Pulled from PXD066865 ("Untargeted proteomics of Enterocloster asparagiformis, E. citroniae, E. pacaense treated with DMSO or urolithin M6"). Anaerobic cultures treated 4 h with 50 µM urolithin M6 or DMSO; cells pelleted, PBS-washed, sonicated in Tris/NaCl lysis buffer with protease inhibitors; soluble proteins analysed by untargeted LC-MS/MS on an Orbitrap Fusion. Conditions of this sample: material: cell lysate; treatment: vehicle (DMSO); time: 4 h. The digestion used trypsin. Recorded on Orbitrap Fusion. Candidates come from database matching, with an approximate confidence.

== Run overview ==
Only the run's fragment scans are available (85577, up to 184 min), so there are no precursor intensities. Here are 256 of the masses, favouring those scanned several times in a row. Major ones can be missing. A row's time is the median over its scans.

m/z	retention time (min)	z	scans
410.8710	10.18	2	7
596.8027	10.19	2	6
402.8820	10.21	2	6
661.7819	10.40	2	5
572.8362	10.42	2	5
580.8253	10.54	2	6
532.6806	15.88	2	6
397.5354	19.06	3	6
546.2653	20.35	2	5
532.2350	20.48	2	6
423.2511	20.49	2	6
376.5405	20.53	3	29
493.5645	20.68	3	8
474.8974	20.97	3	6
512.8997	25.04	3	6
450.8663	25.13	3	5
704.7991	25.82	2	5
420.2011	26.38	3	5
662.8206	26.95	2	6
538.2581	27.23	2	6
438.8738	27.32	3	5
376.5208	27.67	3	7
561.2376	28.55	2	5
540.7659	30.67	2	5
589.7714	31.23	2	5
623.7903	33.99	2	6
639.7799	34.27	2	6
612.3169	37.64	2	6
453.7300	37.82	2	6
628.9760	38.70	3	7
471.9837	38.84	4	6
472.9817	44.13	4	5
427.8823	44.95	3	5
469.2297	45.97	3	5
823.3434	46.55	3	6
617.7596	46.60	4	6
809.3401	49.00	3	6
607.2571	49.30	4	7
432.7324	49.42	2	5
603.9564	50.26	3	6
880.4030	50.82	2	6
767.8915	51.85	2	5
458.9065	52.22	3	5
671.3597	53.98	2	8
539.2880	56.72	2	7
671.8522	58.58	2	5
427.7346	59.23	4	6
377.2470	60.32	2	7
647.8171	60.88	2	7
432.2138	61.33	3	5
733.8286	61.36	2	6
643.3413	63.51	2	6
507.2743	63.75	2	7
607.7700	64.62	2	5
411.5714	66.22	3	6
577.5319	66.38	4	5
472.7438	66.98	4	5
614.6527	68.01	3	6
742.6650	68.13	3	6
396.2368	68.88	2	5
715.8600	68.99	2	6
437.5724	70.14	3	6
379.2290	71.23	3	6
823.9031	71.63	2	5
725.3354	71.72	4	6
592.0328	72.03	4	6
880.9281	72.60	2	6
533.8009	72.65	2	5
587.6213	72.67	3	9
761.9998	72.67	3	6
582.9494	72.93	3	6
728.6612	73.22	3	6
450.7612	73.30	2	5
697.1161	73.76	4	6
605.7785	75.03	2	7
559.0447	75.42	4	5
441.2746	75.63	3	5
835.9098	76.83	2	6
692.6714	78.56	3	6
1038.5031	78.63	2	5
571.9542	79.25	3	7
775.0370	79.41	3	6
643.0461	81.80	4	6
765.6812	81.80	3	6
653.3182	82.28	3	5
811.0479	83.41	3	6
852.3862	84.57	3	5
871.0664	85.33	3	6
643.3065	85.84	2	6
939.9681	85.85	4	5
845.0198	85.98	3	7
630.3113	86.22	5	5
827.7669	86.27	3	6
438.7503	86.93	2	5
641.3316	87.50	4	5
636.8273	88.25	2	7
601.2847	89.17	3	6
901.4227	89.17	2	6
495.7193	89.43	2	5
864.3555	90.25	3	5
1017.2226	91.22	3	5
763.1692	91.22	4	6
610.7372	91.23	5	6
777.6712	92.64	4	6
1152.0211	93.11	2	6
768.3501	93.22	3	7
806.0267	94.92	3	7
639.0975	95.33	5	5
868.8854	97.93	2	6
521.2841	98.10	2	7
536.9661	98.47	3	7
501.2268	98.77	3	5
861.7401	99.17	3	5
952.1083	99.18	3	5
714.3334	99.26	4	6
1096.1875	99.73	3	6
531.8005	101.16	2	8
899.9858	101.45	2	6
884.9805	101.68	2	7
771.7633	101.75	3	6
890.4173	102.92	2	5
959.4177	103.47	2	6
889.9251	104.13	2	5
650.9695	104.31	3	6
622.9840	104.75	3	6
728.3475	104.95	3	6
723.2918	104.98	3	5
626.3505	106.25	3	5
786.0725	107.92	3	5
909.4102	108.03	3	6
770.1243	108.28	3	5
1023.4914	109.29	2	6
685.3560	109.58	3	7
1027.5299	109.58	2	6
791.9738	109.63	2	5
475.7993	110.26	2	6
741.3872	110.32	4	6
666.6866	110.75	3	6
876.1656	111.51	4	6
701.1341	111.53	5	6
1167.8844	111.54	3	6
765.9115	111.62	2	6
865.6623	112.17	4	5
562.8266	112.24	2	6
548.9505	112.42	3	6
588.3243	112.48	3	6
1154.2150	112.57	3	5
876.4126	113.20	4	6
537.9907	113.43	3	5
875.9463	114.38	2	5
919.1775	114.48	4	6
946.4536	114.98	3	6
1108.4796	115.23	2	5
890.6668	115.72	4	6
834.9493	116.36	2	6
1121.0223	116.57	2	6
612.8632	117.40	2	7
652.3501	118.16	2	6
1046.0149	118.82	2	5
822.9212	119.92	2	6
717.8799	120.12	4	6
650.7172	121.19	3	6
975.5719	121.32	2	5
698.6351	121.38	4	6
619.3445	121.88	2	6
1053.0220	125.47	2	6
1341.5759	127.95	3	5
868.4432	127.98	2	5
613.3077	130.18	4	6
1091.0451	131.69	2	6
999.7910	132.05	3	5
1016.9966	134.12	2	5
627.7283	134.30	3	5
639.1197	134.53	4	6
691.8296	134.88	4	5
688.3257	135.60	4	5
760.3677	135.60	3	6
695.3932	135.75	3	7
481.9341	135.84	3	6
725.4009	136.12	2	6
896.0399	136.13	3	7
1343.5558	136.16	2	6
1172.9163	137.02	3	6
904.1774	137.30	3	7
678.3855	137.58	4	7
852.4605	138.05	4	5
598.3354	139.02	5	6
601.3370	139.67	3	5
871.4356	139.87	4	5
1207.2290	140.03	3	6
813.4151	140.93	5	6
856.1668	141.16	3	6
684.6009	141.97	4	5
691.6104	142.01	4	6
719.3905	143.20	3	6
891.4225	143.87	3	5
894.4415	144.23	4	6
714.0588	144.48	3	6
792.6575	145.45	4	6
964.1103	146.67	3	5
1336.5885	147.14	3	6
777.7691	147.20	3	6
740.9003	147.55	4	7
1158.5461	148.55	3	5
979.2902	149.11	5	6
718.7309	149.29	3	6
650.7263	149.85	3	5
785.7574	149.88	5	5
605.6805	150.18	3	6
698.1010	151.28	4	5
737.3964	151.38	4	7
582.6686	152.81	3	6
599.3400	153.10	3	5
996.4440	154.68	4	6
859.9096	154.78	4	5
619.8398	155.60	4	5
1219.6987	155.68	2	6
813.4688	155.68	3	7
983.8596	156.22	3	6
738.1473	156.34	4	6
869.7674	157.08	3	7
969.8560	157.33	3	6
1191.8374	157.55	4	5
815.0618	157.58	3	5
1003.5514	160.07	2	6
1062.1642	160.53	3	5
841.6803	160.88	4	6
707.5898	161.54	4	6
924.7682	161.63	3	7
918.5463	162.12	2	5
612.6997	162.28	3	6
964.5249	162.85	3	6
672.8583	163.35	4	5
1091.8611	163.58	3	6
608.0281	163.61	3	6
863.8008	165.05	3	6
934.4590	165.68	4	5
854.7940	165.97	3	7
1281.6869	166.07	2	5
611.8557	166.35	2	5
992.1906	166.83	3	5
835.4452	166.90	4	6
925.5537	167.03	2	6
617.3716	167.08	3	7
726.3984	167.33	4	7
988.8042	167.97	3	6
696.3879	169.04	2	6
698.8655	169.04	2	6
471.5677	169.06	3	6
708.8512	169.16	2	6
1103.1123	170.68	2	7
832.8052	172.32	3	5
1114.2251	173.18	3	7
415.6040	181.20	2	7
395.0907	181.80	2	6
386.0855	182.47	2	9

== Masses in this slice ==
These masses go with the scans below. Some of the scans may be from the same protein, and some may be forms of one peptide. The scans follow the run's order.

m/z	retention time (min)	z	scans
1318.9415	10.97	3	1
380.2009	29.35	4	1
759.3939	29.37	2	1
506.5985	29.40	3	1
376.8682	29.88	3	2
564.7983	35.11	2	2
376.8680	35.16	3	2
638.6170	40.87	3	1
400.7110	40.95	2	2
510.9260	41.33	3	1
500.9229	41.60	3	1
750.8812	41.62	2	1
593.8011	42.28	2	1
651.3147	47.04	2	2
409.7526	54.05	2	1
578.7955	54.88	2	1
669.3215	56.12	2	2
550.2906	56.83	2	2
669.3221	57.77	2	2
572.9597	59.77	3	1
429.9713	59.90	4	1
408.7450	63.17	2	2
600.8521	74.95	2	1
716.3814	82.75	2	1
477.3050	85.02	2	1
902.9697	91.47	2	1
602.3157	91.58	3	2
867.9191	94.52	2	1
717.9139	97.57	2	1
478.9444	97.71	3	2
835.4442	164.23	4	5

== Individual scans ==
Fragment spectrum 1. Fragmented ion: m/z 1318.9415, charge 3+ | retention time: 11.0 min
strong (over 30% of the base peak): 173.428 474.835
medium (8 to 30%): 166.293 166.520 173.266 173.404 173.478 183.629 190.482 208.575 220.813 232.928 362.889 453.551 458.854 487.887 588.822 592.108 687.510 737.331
Best candidate: unidentified

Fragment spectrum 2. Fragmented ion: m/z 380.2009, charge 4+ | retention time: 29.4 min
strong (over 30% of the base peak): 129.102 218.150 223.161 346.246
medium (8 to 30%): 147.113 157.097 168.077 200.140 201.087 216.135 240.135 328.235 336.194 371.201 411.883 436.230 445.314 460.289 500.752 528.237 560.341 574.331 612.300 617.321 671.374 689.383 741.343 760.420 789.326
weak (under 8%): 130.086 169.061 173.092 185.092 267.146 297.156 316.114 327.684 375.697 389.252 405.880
Best candidate: QGVSKEEAEDVKAK
Estimated probability: 99%
From: a variant or close relative of Large ribosomal subunit protein bL12 (rplL, A0A3E2V0Z2, Enterocloster citroniae)
What each peak is: 147.113 (y1), 218.150 (y2), 346.246 (y3), 445.314 (y4), 223.161 (y4^2+), 560.341 (y5), 689.383 (y6), 760.420 (y7), 297.156 (y8^3+), 617.321 (y11^2+), 411.883 (y11^3+), 129.102 (y1-H2O), 130.086 (y1-NH3), 200.140 (y2-H2O), 328.235 (y3-H2O), 671.374 (y6-H2O), 336.194 (y6-H2O^2+), 436.230 (y8-H2O^2+), 500.752 (y9-H2O^2+), 168.077 (b2-H2O), 169.061 (b2-NH3), 267.146 (b3-H2O), 612.300 (b6-NH3), 741.343 (b7-NH3), 528.237 (b10-H2O^2+), 375.697 (precursor-H2O^4+), 157.097 (int. GV), 173.092 (int. EA-CO), 201.087 (int. EA), 216.135 (int. SK), 316.114 (int. AED)

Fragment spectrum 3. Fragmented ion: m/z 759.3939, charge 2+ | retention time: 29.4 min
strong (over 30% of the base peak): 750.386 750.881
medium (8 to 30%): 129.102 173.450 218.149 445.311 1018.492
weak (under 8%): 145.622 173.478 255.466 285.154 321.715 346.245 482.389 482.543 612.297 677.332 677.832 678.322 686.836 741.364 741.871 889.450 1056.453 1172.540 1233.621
The same neutral mass as scan 2, in a different charge state and at about the same time. Recurring here: scan 2's y2, y3 and y4.
Best candidate: QGVSKEEAEDVKAK
Estimated probability: 90%
From: a variant or close relative of Large ribosomal subunit protein bL12 (rplL, A0A3E2V0Z2, Enterocloster citroniae)
What each peak is: 218.149 (y2), 346.245 (y3), 445.311 (y4), 889.450 (y8), 1018.492 (y9), 1233.621 (y11), 285.154 (b3), 1172.540 (b11), 129.102 (y1-H2O), 686.836 (y13-NH3^2+), 612.297 (b6-NH3), 1056.453 (b10-NH3), 677.332 (b13-H2O^2+), 677.832 (b13-NH3^2+), 750.386 (precursor-H2O^2+), 750.881 (precursor-NH3^2+)

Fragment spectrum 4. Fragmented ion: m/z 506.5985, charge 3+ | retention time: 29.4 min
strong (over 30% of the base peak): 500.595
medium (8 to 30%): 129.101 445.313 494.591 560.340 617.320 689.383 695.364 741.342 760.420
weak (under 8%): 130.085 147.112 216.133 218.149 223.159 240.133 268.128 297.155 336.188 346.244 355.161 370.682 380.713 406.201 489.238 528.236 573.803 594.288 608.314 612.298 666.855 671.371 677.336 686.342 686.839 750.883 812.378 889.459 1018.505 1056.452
Same neutral mass as scan 3, at another charge and at about the same time. Shared peaks include that scan's y2, y3, y4, y8 and y9.
Best candidate: QGVSKEEAEDVKAK
Estimated probability: 99%
From: a variant or close relative of Large ribosomal subunit protein bL12 (rplL, A0A3E2V0Z2, Enterocloster citroniae)
What each peak is: 147.112 (y1), 218.149 (y2), 346.244 (y3), 445.313 (y4), 223.159 (y4^2+), 560.340 (y5), 689.383 (y6), 760.420 (y7), 380.713 (y7^2+), 889.459 (y8), 1018.505 (y9), 573.803 (y10^2+), 617.320 (y11^2+), 666.855 (y12^2+), 695.364 (y13^2+), 686.342 (b13^2+), 129.101 (y1-H2O), 130.085 (y1-NH3), 671.371 (y6-H2O), 336.188 (y6-H2O^2+), 608.314 (y11-H2O^2+), 268.128 (b3-NH3), 355.161 (b4-NH3), 612.298 (b6-NH3), 741.342 (b7-NH3), 370.682 (b7-H2O^2+), 812.378 (b8-NH3), 406.201 (b8-H2O^2+), 1056.452 (b10-NH3), 528.236 (b10-H2O^2+), 677.336 (b13-H2O^2+), 500.595 (precursor-H2O^3+), 216.133 (int. SK), 686.839 (b13^2+ isotope)

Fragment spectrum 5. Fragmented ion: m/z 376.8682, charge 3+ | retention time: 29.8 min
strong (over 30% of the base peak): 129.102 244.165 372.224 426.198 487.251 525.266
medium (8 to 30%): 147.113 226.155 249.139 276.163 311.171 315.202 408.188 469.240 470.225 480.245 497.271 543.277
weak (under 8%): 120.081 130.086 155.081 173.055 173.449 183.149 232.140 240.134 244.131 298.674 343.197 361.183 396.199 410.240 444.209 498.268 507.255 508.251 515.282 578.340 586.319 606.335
Best candidate: EAKDVVDGAPK
Estimated probability: 99%
From: Large ribosomal subunit protein bL12 (rplL, A0A3E2V0Z2, Enterocloster citroniae)
What each peak is: 147.113 (y1), 244.165 (y2), 315.202 (y3), 372.224 (y4), 487.251 (y5), 244.131 (y5^2+), 586.319 (y6), 343.197 (y7^2+), 444.209 (b4), 543.277 (b5), 129.102 (y1-H2O), 130.086 (y1-NH3), 226.155 (y2-H2O), 469.240 (y5-H2O), 470.225 (y5-NH3), 311.171 (b3-H2O), 426.198 (b4-H2O), 525.266 (b5-H2O), 515.282 (a5), 173.055 (int. DG)

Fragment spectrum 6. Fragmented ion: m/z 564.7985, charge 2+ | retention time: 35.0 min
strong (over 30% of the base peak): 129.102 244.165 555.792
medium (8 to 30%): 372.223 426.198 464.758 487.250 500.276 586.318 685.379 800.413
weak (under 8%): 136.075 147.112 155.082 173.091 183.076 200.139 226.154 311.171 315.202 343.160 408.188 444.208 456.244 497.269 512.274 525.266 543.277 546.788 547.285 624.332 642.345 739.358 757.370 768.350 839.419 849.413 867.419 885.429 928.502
The same neutral mass as scan 5, at another charge, but 5 min later. Recurring here: that scan's b4, b5, y1, y2, y3, y4, y5 and y6.
Best candidate: EAKDVVDGAPK
Estimated probability: 99%
From: Large ribosomal subunit protein bL12 (rplL, A0A3E2V0Z2, Enterocloster citroniae)
What each peak is: 147.112 (y1), 244.165 (y2), 315.202 (y3), 372.223 (y4), 487.250 (y5), 586.318 (y6), 800.413 (y8), 928.502 (y9), 464.758 (y9^2+), 500.276 (y10^2+), 444.208 (b4), 543.277 (b5), 642.345 (b6), 757.370 (b7), 885.429 (b9), 129.102 (y1-H2O), 226.154 (y2-H2O), 456.244 (y9-NH3^2+), 183.076 (b2-H2O), 311.171 (b3-H2O), 426.198 (b4-H2O), 525.266 (b5-H2O), 624.332 (b6-H2O), 739.358 (b7-H2O), 867.419 (b9-H2O), 173.091 (a2), 555.792 (precursor-H2O^2+), 200.139 (int. AK), 343.160 (int. VDGA)

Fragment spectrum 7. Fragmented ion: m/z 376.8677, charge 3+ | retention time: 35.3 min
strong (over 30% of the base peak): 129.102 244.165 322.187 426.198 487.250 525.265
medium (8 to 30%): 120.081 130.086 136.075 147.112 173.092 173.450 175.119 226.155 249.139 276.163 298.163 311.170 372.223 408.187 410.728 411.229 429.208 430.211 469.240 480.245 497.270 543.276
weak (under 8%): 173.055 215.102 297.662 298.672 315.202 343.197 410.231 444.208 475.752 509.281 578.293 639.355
The same neutral mass as scan 6, at another charge and at about the same time. Recurring here: that scan's b4, b5, y1, y2, y3, y4 and y5.
Best candidate: EAKDVVDGAPK
Estimated probability: 99%
From: Large ribosomal subunit protein bL12 (rplL, A0A3E2V0Z2, Enterocloster citroniae)
What each peak is: 147.112 (y1), 244.165 (y2), 315.202 (y3), 372.223 (y4), 487.250 (y5), 343.197 (y7^2+), 444.208 (b4), 543.276 (b5), 129.102 (y1-H2O), 130.086 (y1-NH3), 226.155 (y2-H2O), 469.240 (y5-H2O), 311.170 (b3-H2O), 426.198 (b4-H2O), 525.265 (b5-H2O), 173.092 (a2), 173.055 (int. DG), 215.102 (int. DV)

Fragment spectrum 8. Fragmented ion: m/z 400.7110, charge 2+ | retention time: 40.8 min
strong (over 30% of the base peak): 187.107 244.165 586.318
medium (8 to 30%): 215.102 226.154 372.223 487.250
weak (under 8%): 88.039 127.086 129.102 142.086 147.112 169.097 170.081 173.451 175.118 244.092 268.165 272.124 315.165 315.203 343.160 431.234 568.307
Relative to scan 7, this peptide measures about 328.17 Da lighter. Recurring here: that scan's y1, y2, y3, y4 and y5. Moved by the same mass: scan 7's b5 to 215.102 (b2 here).
Best candidate: DVVDGAPK
Estimated probability: 99%
From: Large ribosomal subunit protein bL12 (rplL, A0A3E2V0Z2, Enterocloster citroniae)
What each peak is: 147.112 (y1), 244.165 (y2), 315.203 (y3), 372.223 (y4), 487.250 (y5), 586.318 (y6), 215.102 (b2), 129.102 (y1-H2O), 226.154 (y2-H2O), 568.307 (y6-H2O), 88.039 (a1), 187.107 (a2), 169.097 (int. AP), 244.092 (int. DGA), 272.124 (int. VDG), 343.160 (int. VDGA)

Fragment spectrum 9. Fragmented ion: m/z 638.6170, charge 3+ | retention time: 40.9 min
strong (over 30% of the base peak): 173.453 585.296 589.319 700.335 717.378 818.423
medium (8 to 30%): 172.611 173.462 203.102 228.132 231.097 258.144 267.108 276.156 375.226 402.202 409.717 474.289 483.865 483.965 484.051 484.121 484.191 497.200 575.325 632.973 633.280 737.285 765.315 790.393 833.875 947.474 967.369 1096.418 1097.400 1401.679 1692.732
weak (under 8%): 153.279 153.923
Best candidate: TEEHPGNSDETQDVVEK
Estimated probability: 99%
From: Antioxidant, AhpC/TSA family (CLOSTASPAR_00612, C0CUG3, [Clostridium] asparagiforme)
What each peak is: 276.156 (y2), 375.226 (y3), 474.289 (y4), 589.319 (y5), 717.378 (y6), 818.423 (y7), 409.717 (y7^2+), 947.474 (y8), 231.097 (b2), 497.200 (b4), 765.315 (b7), 967.369 (b9), 484.191 (b9^2+), 1096.418 (b10), 258.144 (y2-H2O), 203.102 (a2), 267.108 (int. EH)

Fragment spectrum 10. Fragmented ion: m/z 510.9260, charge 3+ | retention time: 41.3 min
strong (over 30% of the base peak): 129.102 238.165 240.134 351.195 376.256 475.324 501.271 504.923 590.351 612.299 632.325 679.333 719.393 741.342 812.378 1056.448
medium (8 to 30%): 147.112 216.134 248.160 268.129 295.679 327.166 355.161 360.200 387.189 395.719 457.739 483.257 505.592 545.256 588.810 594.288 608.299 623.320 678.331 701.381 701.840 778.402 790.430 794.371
Best candidate: [-17.0265]-QGVSKEEAEDVKTK
Estimated probability: 99%
From: Large ribosomal subunit protein bL12 (rplL, A0A3E2V0Z2, Enterocloster citroniae)
What each peak is: 147.112 (y1), 248.160 (y2), 376.256 (y3), 475.324 (y4), 238.165 (y4^2+), 590.351 (y5), 295.679 (y5^2+), 719.393 (y6), 360.200 (y6^2+), 790.430 (y7), 395.719 (y7^2+), 588.810 (y10^2+), 632.325 (y11^2+), 268.129 (b3), 355.161 (b4), 483.257 (b5), 612.299 (b6), 741.342 (b7), 812.378 (b8), 1056.448 (b10), 129.102 (y1-H2O), 701.381 (y6-H2O), 351.195 (y6-H2O^2+), 623.320 (y11-H2O^2+), 594.288 (b6-H2O), 794.371 (b8-H2O), 240.134 (a3), 327.166 (a4), 504.923 (precursor-H2O^3+), 216.134 (int. SK), 387.189 (int. KEE)

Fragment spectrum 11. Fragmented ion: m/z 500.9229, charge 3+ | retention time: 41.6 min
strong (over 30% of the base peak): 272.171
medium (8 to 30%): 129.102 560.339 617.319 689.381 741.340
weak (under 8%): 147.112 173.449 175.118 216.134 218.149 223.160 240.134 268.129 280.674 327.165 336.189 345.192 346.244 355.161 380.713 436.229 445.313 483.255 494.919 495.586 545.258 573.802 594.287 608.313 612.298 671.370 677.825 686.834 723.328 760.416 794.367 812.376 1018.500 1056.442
Compared with scan 3, this peptide measures about 17.03 Da lighter. The peaks in common include scan 3's y2, y3, y4 and y9. Shifted by that mass: scan 3's b3 to 268.129.
Best candidate: [-17.0265]-QGVSKEEAEDVKAK
Estimated probability: 99%
From: a variant or close relative of Large ribosomal subunit protein bL12 (rplL, A0A3E2V0Z2, Enterocloster citroniae)
What each peak is: 147.112 (y1), 218.149 (y2), 346.244 (y3), 445.313 (y4), 223.160 (y4^2+), 560.339 (y5), 280.674 (y5^2+), 689.381 (y6), 345.192 (y6^2+), 760.416 (y7), 380.713 (y7^2+), 1018.500 (y9), 573.802 (y10^2+), 617.319 (y11^2+), 268.129 (b3), 355.161 (b4), 483.255 (b5), 612.298 (b6), 741.340 (b7), 812.376 (b8), 1056.442 (b10), 677.825 (b13^2+), 129.102 (y1-H2O), 671.370 (y6-H2O), 336.189 (y6-H2O^2+), 436.229 (y8-H2O^2+), 608.313 (y11-H2O^2+), 594.287 (b6-H2O), 723.328 (b7-H2O), 794.367 (b8-H2O), 240.134 (a3), 327.165 (a4), 494.919 (precursor-H2O^3+), 216.134 (int. SK)

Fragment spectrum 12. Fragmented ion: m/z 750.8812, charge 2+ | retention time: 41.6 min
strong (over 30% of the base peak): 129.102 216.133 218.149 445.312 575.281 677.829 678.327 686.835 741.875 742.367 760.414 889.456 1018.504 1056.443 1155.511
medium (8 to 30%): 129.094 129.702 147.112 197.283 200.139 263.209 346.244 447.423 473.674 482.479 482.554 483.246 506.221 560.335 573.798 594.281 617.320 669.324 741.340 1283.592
The same neutral mass as scan 11, in a different charge state and at about the same time. The peaks in common include scan 11's y2, y3, y4, y5, y7, y9, y10^2+ and y11^2+.
Best candidate: [-17.0265]-QGVSKEEAEDVKAK
Estimated probability: 99%
From: a variant or close relative of Large ribosomal subunit protein bL12 (rplL, A0A3E2V0Z2, Enterocloster citroniae)
What each peak is: 147.112 (y1), 218.149 (y2), 346.244 (y3), 445.312 (y4), 560.335 (y5), 760.414 (y7), 889.456 (y8), 1018.504 (y9), 573.798 (y10^2+), 617.320 (y11^2+), 741.340 (b7), 1056.443 (b10), 1155.511 (b11), 1283.592 (b12), 677.829 (b13^2+), 129.102 (y1-H2O), 200.139 (y2-H2O), 594.281 (b6-H2O), 741.875 (precursor-H2O^2+), 742.367 (precursor-NH3^2+), 216.133 (int. SK), 678.327 (b13^2+ isotope)

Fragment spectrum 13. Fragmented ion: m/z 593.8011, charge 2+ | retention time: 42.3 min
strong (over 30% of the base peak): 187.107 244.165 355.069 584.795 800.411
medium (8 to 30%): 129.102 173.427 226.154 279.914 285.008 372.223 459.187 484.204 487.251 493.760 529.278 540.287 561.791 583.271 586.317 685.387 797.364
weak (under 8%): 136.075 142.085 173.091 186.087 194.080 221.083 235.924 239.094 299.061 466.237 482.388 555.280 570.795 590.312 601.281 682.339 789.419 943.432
Relative to scan 5, this peptide measures about 58.00 Da heavier. Recurring here: that scan's y2, y4, y5 and y6. Shifted by that mass: that scan's b5 to 601.281.
Best candidate: EAK[+58.0055]DVVDGAPK
Estimated probability: 75%
From: Large ribosomal subunit protein bL12 (rplL, A0A3E2V0Z2, Enterocloster citroniae), if the peptide is right
What each peak is: 244.165 (y2), 372.223 (y4), 487.251 (y5), 586.317 (y6), 685.387 (y7), 800.411 (y8), 493.760 (y9^2+), 529.278 (y10^2+), 601.281 (b5), 943.432 (b9), 129.102 (y1-H2O), 226.154 (y2-H2O), 484.204 (b4-H2O), 583.271 (b5-H2O), 682.339 (b6-H2O), 797.364 (b7-H2O), 173.091 (a2), 584.795 (precursor-H2O^2+)

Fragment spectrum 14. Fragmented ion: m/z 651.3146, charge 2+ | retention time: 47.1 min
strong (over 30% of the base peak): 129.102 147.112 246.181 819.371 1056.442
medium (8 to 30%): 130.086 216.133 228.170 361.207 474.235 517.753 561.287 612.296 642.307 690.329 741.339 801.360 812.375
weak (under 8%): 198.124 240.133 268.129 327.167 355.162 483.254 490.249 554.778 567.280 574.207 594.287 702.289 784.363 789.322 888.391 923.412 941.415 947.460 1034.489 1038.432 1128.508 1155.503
Relative to scan 11, this peptide measures about 199.13 Da lighter. The peaks in common include that scan's b3, b4, b5, b6, b7, b8, b10 and y1. Moved by the same mass: that scan's y4 to 246.181 (y2 here), y5 to 361.207 (y3 here), y6 to 490.249 (y4 here), y7 to 561.287 (y5 here), y9 to 819.371 (y7 here).
Best candidate: [-17.0265]-QGVSKEEAEDVK
Estimated probability: 99%
From: Large ribosomal subunit protein bL12 (rplL, A0A3E2V0Z2, Enterocloster citroniae)
What each peak is: 147.112 (y1), 246.181 (y2), 361.207 (y3), 490.249 (y4), 561.287 (y5), 690.329 (y6), 819.371 (y7), 947.460 (y8), 474.235 (y8^2+), 1034.489 (y9), 517.753 (y9^2+), 567.280 (y10^2+), 268.129 (b3), 355.162 (b4), 483.254 (b5), 612.296 (b6), 741.339 (b7), 812.375 (b8), 941.415 (b9), 1056.442 (b10), 1155.503 (b11), 129.102 (y1-H2O), 130.086 (y1-NH3), 228.170 (y2-H2O), 801.360 (y7-H2O), 594.287 (b6-H2O), 923.412 (b9-H2O), 1038.432 (b10-H2O), 240.133 (a3), 327.167 (a4), 642.307 (precursor-H2O^2+), 198.124 (int. SK-H2O), 216.133 (int. SK)

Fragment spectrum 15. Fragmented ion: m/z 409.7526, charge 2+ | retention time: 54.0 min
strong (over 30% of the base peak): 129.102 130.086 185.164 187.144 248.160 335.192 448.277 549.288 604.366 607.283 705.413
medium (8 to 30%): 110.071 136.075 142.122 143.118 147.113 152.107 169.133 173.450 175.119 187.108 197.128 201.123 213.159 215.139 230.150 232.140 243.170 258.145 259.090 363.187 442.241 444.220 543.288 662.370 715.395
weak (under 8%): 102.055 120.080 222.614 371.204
Best candidate: LTGVLSTK
Estimated probability: 99%
From: Imidazoleglycerol-phosphate dehydratase (hisB, A0ABV1DCX2, Enterocloster hominis)
What each peak is: 147.113 (y1), 248.160 (y2), 335.192 (y3), 448.277 (y4), 604.366 (y6), 705.413 (y7), 215.139 (b2), 129.102 (y1-H2O), 130.086 (y1-NH3), 230.150 (y2-H2O), 197.128 (b2-H2O), 187.144 (a2), 185.164 (int. VL-CO), 201.123 (int. LS), 213.159 (int. VL), 258.145 (int. TGV)

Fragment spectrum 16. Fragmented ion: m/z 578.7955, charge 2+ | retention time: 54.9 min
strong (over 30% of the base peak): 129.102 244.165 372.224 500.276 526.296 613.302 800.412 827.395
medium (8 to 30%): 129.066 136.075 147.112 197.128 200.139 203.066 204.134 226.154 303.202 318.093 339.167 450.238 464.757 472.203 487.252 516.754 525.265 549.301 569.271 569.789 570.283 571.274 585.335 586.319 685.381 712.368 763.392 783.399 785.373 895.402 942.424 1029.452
Compared with scan 5, the neutral mass is about 27.99 Da heavier. Shared peaks include that scan's y1, y2, y4, y5 and y6. Moved by the same mass: that scan's b4 to 472.203, b5 to 571.274.
Best candidate: [+27.9949]-EAKDVVDGAPK
Estimated probability: 85%
From: Large ribosomal subunit protein bL12 (rplL, A0A3E2V0Z2, Enterocloster citroniae)
What each peak is: 147.112 (y1), 244.165 (y2), 372.224 (y4), 487.252 (y5), 586.319 (y6), 685.381 (y7), 800.412 (y8), 464.757 (y9^2+), 500.276 (y10^2+), 472.203 (b4), 571.274 (b5), 785.373 (b7), 129.102 (y1-H2O), 226.154 (y2-H2O), 339.167 (b3-H2O), 569.789 (precursor-H2O^2+), 570.283 (precursor-NH3^2+), 129.066 (int. GA), 200.139 (int. AK)

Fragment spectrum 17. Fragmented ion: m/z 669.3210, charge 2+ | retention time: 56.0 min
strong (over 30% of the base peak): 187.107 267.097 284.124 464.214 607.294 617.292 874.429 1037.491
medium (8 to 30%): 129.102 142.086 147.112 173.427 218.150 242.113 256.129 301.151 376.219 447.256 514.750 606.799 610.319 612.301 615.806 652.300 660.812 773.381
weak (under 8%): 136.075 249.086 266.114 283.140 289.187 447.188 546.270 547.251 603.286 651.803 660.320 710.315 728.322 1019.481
Best candidate: no confident match

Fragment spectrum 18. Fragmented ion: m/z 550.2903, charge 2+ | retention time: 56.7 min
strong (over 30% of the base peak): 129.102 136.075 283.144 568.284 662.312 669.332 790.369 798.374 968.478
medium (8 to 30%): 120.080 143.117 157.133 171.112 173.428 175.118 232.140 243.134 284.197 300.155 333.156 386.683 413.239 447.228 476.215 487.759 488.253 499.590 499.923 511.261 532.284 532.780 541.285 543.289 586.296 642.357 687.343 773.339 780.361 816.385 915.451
Best candidate: ALDSAVAAEPR
Estimated probability: 90%
From: Imidazoleglycerol-phosphate dehydratase (hisB, A0ABV1DCX2, Enterocloster hominis)
What each peak is: 175.118 (y1), 543.289 (y5), 642.357 (y6), 915.451 (y9), 300.155 (b3), 157.133 (a2), 541.285 (precursor-H2O^2+)

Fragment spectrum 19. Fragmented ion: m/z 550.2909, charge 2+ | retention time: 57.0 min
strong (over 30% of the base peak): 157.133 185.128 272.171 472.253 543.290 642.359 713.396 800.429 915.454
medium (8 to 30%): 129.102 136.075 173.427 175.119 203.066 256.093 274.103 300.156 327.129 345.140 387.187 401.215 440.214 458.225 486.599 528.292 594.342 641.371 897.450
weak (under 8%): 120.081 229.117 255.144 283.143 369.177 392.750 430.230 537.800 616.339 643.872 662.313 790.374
The same precursor as scan 18 and at about the same time. Shared peaks include that scan's b3, y1, y5, y6 and y9.
Best candidate: ALDSAVAAEPR
Estimated probability: 99%
From: Imidazoleglycerol-phosphate dehydratase (hisB, A0ABV1DCX2, Enterocloster hominis)
What each peak is: 175.119 (y1), 272.171 (y2), 401.215 (y3), 472.253 (y4), 543.290 (y5), 642.359 (y6), 713.396 (y7), 800.429 (y8), 915.454 (y9), 185.128 (b2), 300.156 (b3), 387.187 (b4), 458.225 (b5), 255.144 (y2-NH3), 897.450 (y9-H2O), 369.177 (b4-H2O), 440.214 (b5-H2O), 157.133 (a2), 430.230 (a5), 203.066 (int. DS), 229.117 (int. LD), 256.093 (int. DSA-H2O), 274.103 (int. DSA)

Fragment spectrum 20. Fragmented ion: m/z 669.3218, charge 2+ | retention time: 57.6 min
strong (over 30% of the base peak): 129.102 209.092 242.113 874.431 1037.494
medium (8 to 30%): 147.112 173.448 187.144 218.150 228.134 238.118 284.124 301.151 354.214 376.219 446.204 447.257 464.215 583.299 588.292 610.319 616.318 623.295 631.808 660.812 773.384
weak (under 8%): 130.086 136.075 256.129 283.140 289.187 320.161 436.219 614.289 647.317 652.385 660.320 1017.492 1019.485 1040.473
Best candidate: no reliable match

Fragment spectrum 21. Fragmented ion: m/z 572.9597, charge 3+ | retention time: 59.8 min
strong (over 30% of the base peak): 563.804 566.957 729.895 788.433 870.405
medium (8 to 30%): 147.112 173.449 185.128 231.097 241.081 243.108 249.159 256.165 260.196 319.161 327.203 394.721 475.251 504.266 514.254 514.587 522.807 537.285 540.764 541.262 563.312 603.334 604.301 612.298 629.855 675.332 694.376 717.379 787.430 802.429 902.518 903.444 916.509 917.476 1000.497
Best candidate: EEAEDVKAKLEAEGAK
Estimated probability: 99%
From: a variant or close relative of Large ribosomal subunit protein bL12 (rplL, A0A3E2V0Z2, Enterocloster citroniae)
What each peak is: 147.112 (y1), 475.251 (y5), 604.301 (y6), 717.379 (y7), 916.509 (y9), 522.807 (y10^2+), 629.855 (y12^2+), 694.376 (y13^2+), 729.895 (y14^2+), 1000.497 (b9), 241.081 (b2-H2O), 231.097 (a2), 566.957 (precursor-H2O^3+)

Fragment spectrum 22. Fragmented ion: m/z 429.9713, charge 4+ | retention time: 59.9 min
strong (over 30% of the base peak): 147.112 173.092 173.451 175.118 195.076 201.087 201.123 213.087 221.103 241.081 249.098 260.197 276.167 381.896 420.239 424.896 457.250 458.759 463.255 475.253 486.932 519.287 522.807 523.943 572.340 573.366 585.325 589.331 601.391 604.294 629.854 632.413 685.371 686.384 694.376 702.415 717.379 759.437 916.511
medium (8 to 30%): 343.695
Same neutral mass as scan 21, at another charge and at about the same time. The peaks in common include scan 21's y1, y5, y6, y7, y9, y10^2+, y12^2+ and y13^2+.
Best candidate: EEAEDVKAKLEAEGAK
Estimated probability: 99%
From: a variant or close relative of Large ribosomal subunit protein bL12 (rplL, A0A3E2V0Z2, Enterocloster citroniae)
What each peak is: 147.112 (y1), 475.253 (y5), 604.294 (y6), 717.379 (y7), 916.511 (y9), 458.759 (y9^2+), 522.807 (y10^2+), 572.340 (y11^2+), 381.896 (y11^3+), 629.854 (y12^2+), 420.239 (y12^3+), 694.376 (y13^2+), 463.255 (y13^3+), 486.932 (y14^3+), 201.123 (y2-NH3), 685.371 (y13-H2O^2+), 241.081 (b2-H2O), 173.092 (int. EA-CO), 201.087 (int. EA)

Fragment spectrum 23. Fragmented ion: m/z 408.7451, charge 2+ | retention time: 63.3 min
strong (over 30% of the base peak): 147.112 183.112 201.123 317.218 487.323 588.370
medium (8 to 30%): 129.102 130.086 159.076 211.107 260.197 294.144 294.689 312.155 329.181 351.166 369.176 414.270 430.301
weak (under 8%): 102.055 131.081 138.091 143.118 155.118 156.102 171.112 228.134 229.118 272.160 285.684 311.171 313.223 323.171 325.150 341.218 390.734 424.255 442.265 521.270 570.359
Best candidate: EVTGLGLK
Estimated probability: 99%
From: Large ribosomal subunit protein bL12 (rplL, A0A3E2V0Z2, Enterocloster citroniae)
What each peak is: 147.112 (y1), 260.197 (y2), 317.218 (y3), 430.301 (y4), 487.323 (y5), 588.370 (y6), 294.689 (y6^2+), 229.118 (b2), 129.102 (y1-H2O), 130.086 (y1-NH3), 570.359 (y6-H2O), 285.684 (y6-H2O^2+), 211.107 (b2-H2O), 312.155 (b3-H2O), 369.176 (b4-H2O), 102.055 (a1), 201.123 (a2), 131.081 (int. TG-CO), 143.118 (int. GL-CO), 159.076 (int. TG), 171.112 (int. GL), 228.134 (int. GLG), 272.160 (int. TGL), 329.181 (int. TGLG), 341.218 (int. GLGL)

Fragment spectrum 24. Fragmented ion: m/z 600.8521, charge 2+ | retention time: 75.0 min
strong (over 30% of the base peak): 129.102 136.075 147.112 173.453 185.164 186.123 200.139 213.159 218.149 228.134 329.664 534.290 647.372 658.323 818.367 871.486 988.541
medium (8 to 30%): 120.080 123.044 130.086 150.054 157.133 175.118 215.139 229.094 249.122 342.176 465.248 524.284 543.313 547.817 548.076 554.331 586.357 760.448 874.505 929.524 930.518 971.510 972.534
Best candidate: VINNIISNSVK
Estimated probability: 99%
From: histidine kinase (ABID13_003814, A0A3E2VPU6, Enterocloster citroniae)
What each peak is: 147.112 (y1), 534.290 (y5), 647.372 (y6), 760.448 (y7), 874.505 (y8), 988.541 (y9), 213.159 (b2), 554.331 (b5), 129.102 (y1-H2O), 130.086 (y1-NH3), 971.510 (y9-NH3), 185.164 (a2), 342.176 (int. INN)

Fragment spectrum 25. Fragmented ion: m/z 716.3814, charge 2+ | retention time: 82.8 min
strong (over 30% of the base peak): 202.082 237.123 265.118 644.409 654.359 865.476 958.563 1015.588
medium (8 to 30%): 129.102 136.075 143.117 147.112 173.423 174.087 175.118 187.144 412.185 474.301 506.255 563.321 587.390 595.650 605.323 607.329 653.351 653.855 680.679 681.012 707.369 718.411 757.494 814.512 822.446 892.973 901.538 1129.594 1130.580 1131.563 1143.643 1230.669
Best candidate: NSSQGGSGIGLSIVR
Estimated probability: 99%
From: histidine kinase (ABID13_003814, A0A3E2VPU6, Enterocloster citroniae)
What each peak is: 175.118 (y1), 474.301 (y4), 587.390 (y5), 644.409 (y6), 757.494 (y7), 814.512 (y8), 901.538 (y9), 958.563 (y10), 1015.588 (y11), 1143.643 (y12), 1230.669 (y13), 202.082 (b2), 563.321 (y12-H2O^2+), 607.329 (y13-NH3^2+), 174.087 (a2), 707.369 (precursor-H2O^2+)

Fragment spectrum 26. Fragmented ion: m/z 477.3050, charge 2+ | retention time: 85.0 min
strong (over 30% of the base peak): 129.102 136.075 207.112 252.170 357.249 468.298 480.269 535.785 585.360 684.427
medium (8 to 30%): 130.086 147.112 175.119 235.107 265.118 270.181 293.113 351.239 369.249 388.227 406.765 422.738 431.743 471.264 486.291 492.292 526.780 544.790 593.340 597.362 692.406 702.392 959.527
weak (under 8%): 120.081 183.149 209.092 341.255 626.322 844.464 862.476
Best candidate: IAIALLPDK
Estimated probability: 25%
From: Na/Pi cotransporter family protein (ABID13_000585, A0A3E2VIW2, Enterocloster citroniae), if the peptide is right
What each peak is: 147.112 (y1), 585.360 (y5), 369.249 (b4), 129.102 (y1-H2O), 130.086 (y1-NH3), 351.239 (b4-H2O), 341.255 (a4), 468.298 (precursor-H2O^2+)

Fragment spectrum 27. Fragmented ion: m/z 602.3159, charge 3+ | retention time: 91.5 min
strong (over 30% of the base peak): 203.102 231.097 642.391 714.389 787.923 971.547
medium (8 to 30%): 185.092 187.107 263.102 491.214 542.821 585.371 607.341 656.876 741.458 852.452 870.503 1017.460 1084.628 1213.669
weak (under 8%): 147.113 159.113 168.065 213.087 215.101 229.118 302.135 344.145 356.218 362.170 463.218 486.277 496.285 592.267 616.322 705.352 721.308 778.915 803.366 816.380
Best candidate: TEFDVELTEVGPNKVK
Estimated probability: 99%
From: Large ribosomal subunit protein bL12 (rplL, A0A3E2V0Z2, Enterocloster citroniae)
What each peak is: 147.113 (y1), 585.371 (y5), 642.391 (y6), 741.458 (y7), 870.503 (y8), 971.547 (y9), 486.277 (y9^2+), 1084.628 (y10), 542.821 (y10^2+), 1213.669 (y11), 607.341 (y11^2+), 656.876 (y12^2+), 714.389 (y13^2+), 787.923 (y14^2+), 852.452 (y15^2+), 231.097 (b2), 721.308 (b6), 778.915 (y14-H2O^2+), 213.087 (b2-H2O), 816.380 (b7-H2O), 203.102 (a2), 187.107 (int. DV-CO), 215.101 (int. DV), 229.118 (int. VE), 263.102 (int. FD), 344.145 (int. DVE), 362.170 (int. FDV), 491.214 (int. EFDV)

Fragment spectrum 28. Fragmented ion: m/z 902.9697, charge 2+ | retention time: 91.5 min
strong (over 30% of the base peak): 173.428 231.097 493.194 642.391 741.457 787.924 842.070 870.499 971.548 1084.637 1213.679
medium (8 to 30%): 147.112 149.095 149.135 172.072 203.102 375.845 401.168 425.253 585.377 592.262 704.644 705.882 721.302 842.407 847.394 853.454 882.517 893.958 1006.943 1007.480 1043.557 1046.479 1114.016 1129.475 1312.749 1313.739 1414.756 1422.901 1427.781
The same neutral mass as scan 27, at another charge and at about the same time. The peaks in common include that scan's y5, y6, y7, y8, y9, y10, y11 and y14^2+.
Best candidate: TEFDVELTEVGPNKVK
Estimated probability: 99%
From: Large ribosomal subunit protein bL12 (rplL, A0A3E2V0Z2, Enterocloster citroniae)
What each peak is: 147.112 (y1), 585.377 (y5), 642.391 (y6), 741.457 (y7), 870.499 (y8), 971.548 (y9), 1084.637 (y10), 1213.679 (y11), 1312.749 (y12), 1427.781 (y13), 787.924 (y14^2+), 231.097 (b2), 493.194 (b4), 592.262 (b5), 721.302 (b6), 705.882 (y13-NH3^2+), 1046.479 (b9-H2O), 203.102 (a2), 893.958 (precursor-H2O^2+)

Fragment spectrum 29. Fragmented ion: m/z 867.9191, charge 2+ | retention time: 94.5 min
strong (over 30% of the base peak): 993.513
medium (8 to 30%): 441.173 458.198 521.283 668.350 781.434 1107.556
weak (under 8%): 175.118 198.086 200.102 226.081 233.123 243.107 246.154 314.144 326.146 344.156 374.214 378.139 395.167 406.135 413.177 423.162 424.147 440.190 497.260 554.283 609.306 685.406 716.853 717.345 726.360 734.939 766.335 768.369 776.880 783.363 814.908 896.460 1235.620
Best candidate: no peptide assigned

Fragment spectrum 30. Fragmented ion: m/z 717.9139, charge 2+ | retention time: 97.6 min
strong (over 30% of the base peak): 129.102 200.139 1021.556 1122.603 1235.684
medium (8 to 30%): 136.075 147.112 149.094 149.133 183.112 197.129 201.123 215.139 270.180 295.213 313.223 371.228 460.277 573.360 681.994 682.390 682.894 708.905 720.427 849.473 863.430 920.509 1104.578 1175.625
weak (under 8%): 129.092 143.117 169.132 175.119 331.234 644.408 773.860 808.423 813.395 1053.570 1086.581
Best candidate: AKLTTAEFIEAIK
Estimated probability: 99%
From: Large ribosomal subunit protein bL12 (rplL, A0A3E2V0Z2, Enterocloster citroniae)
What each peak is: 147.112 (y1), 331.234 (y3), 460.277 (y4), 573.360 (y5), 720.427 (y6), 849.473 (y7), 920.509 (y8), 1021.556 (y9), 1122.603 (y10), 1235.684 (y11), 682.390 (y12^2+), 200.139 (b2), 313.223 (b3), 1175.625 (b11), 129.102 (y1-H2O), 183.112 (b2-NH3), 295.213 (b3-H2O), 1086.581 (b10-H2O), 708.905 (precursor-H2O^2+), 197.129 (int. LT-H2O), 215.139 (int. LT), 682.894 (y12^2+ isotope)

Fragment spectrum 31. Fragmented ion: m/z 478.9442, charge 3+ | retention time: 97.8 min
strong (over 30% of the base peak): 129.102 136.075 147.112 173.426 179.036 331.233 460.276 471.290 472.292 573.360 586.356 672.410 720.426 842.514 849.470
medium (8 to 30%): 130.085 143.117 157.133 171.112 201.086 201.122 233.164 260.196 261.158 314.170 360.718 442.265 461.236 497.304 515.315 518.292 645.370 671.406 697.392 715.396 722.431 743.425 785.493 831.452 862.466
Same neutral mass as scan 30, at another charge and at about the same time. Recurring here: that scan's y1, y3, y4, y5, y6 and y7.
Best candidate: AKLTTAEFIEAIK
Estimated probability: 99%
From: Large ribosomal subunit protein bL12 (rplL, A0A3E2V0Z2, Enterocloster citroniae)
What each peak is: 147.112 (y1), 260.196 (y2), 331.233 (y3), 460.276 (y4), 573.360 (y5), 720.426 (y6), 360.718 (y6^2+), 849.470 (y7), 515.315 (b5), 586.356 (b6), 715.396 (b7), 862.466 (b8), 129.102 (y1-H2O), 130.085 (y1-NH3), 442.265 (y4-H2O), 831.452 (y7-H2O), 497.304 (b5-H2O), 697.392 (b7-H2O), 201.086 (int. AE), 233.164 (int. FI-CO), 261.158 (int. FI), 314.170 (int. IEA), 461.236 (int. AEFI)

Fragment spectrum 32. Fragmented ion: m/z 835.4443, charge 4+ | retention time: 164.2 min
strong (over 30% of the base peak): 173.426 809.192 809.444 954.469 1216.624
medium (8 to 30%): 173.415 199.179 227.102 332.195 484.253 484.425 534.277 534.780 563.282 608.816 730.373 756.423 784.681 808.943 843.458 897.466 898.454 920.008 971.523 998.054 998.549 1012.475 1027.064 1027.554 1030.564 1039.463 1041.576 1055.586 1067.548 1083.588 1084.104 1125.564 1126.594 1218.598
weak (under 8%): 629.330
Best candidate: unassigned

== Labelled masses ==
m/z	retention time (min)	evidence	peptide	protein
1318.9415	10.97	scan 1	not assigned	-
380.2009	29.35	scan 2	QGVSKEEAEDVKAK	a variant or close relative of rplL
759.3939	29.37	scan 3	QGVSKEEAEDVKAK	a variant or close relative of rplL
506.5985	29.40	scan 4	QGVSKEEAEDVKAK	a variant or close relative of rplL
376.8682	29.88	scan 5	EAKDVVDGAPK	rplL
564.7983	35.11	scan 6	EAKDVVDGAPK	rplL
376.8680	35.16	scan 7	EAKDVVDGAPK	rplL
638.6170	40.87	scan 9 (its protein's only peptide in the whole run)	TEEHPGNSDETQDVVEK	Antioxidant, AhpC/TSA family (C0CUG3) (rests on one peptide)
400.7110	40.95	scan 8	DVVDGAPK	rplL
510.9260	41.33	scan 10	[-17.0265]-QGVSKEEAEDVKTK	rplL
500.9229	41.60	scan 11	[-17.0265]-QGVSKEEAEDVKAK	a variant or close relative of rplL
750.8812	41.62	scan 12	[-17.0265]-QGVSKEEAEDVKAK	a variant or close relative of rplL
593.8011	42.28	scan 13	EAK[+58.0055]DVVDGAPK (uncertain)	rplL, if the peptide is right
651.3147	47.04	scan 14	[-17.0265]-QGVSKEEAEDVK	rplL
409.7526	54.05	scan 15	LTGVLSTK	hisB
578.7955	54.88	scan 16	[+27.9949]-EAKDVVDGAPK	rplL
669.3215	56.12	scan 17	not assigned	-
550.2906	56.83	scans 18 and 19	ALDSAVAAEPR	hisB
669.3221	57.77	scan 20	not assigned	-
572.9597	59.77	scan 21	EEAEDVKAKLEAEGAK	a variant or close relative of rplL
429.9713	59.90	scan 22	EEAEDVKAKLEAEGAK	a variant or close relative of rplL
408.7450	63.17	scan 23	EVTGLGLK	rplL
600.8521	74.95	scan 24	VINNIISNSVK	histidine kinase (A0A3E2VPU6)
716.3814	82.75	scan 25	NSSQGGSGIGLSIVR	histidine kinase (A0A3E2VPU6)
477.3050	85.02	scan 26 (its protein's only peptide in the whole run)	IAIALLPDK (only a guess)	Na/Pi cotransporter family protein (A0A3E2VIW2), if the peptide is right (rests on one peptide)
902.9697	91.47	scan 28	TEFDVELTEVGPNKVK	rplL
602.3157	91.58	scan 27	TEFDVELTEVGPNKVK	rplL
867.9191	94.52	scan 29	not assigned	-
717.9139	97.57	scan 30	AKLTTAEFIEAIK	rplL
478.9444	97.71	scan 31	AKLTTAEFIEAIK	rplL
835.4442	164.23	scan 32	not assigned	-

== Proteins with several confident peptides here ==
- Scans 2, 3, 4, 5, 6, 7, 8, 10, 11, 12, 14, 16, 21, 22, 23, 27, 28, 30 and 31: 9 peptides of Large ribosomal subunit protein bL12 (rplL, A0A3E2V0Z2, Enterocloster citroniae) or of its close relatives. Scan 13 may belong here too.
- Scans 15, 18 and 19: 2 peptides of Imidazoleglycerol-phosphate dehydratase (hisB, A0ABV1DCX2, Enterocloster hominis). These scans cover residues 174-192 of its 195 residues.
- Scans 24 and 25: 2 peptides of histidine kinase (ABID13_003814, A0A3E2VPU6, Enterocloster citroniae). These scans cover residues 394-404 and 455-469 of its 512 residues.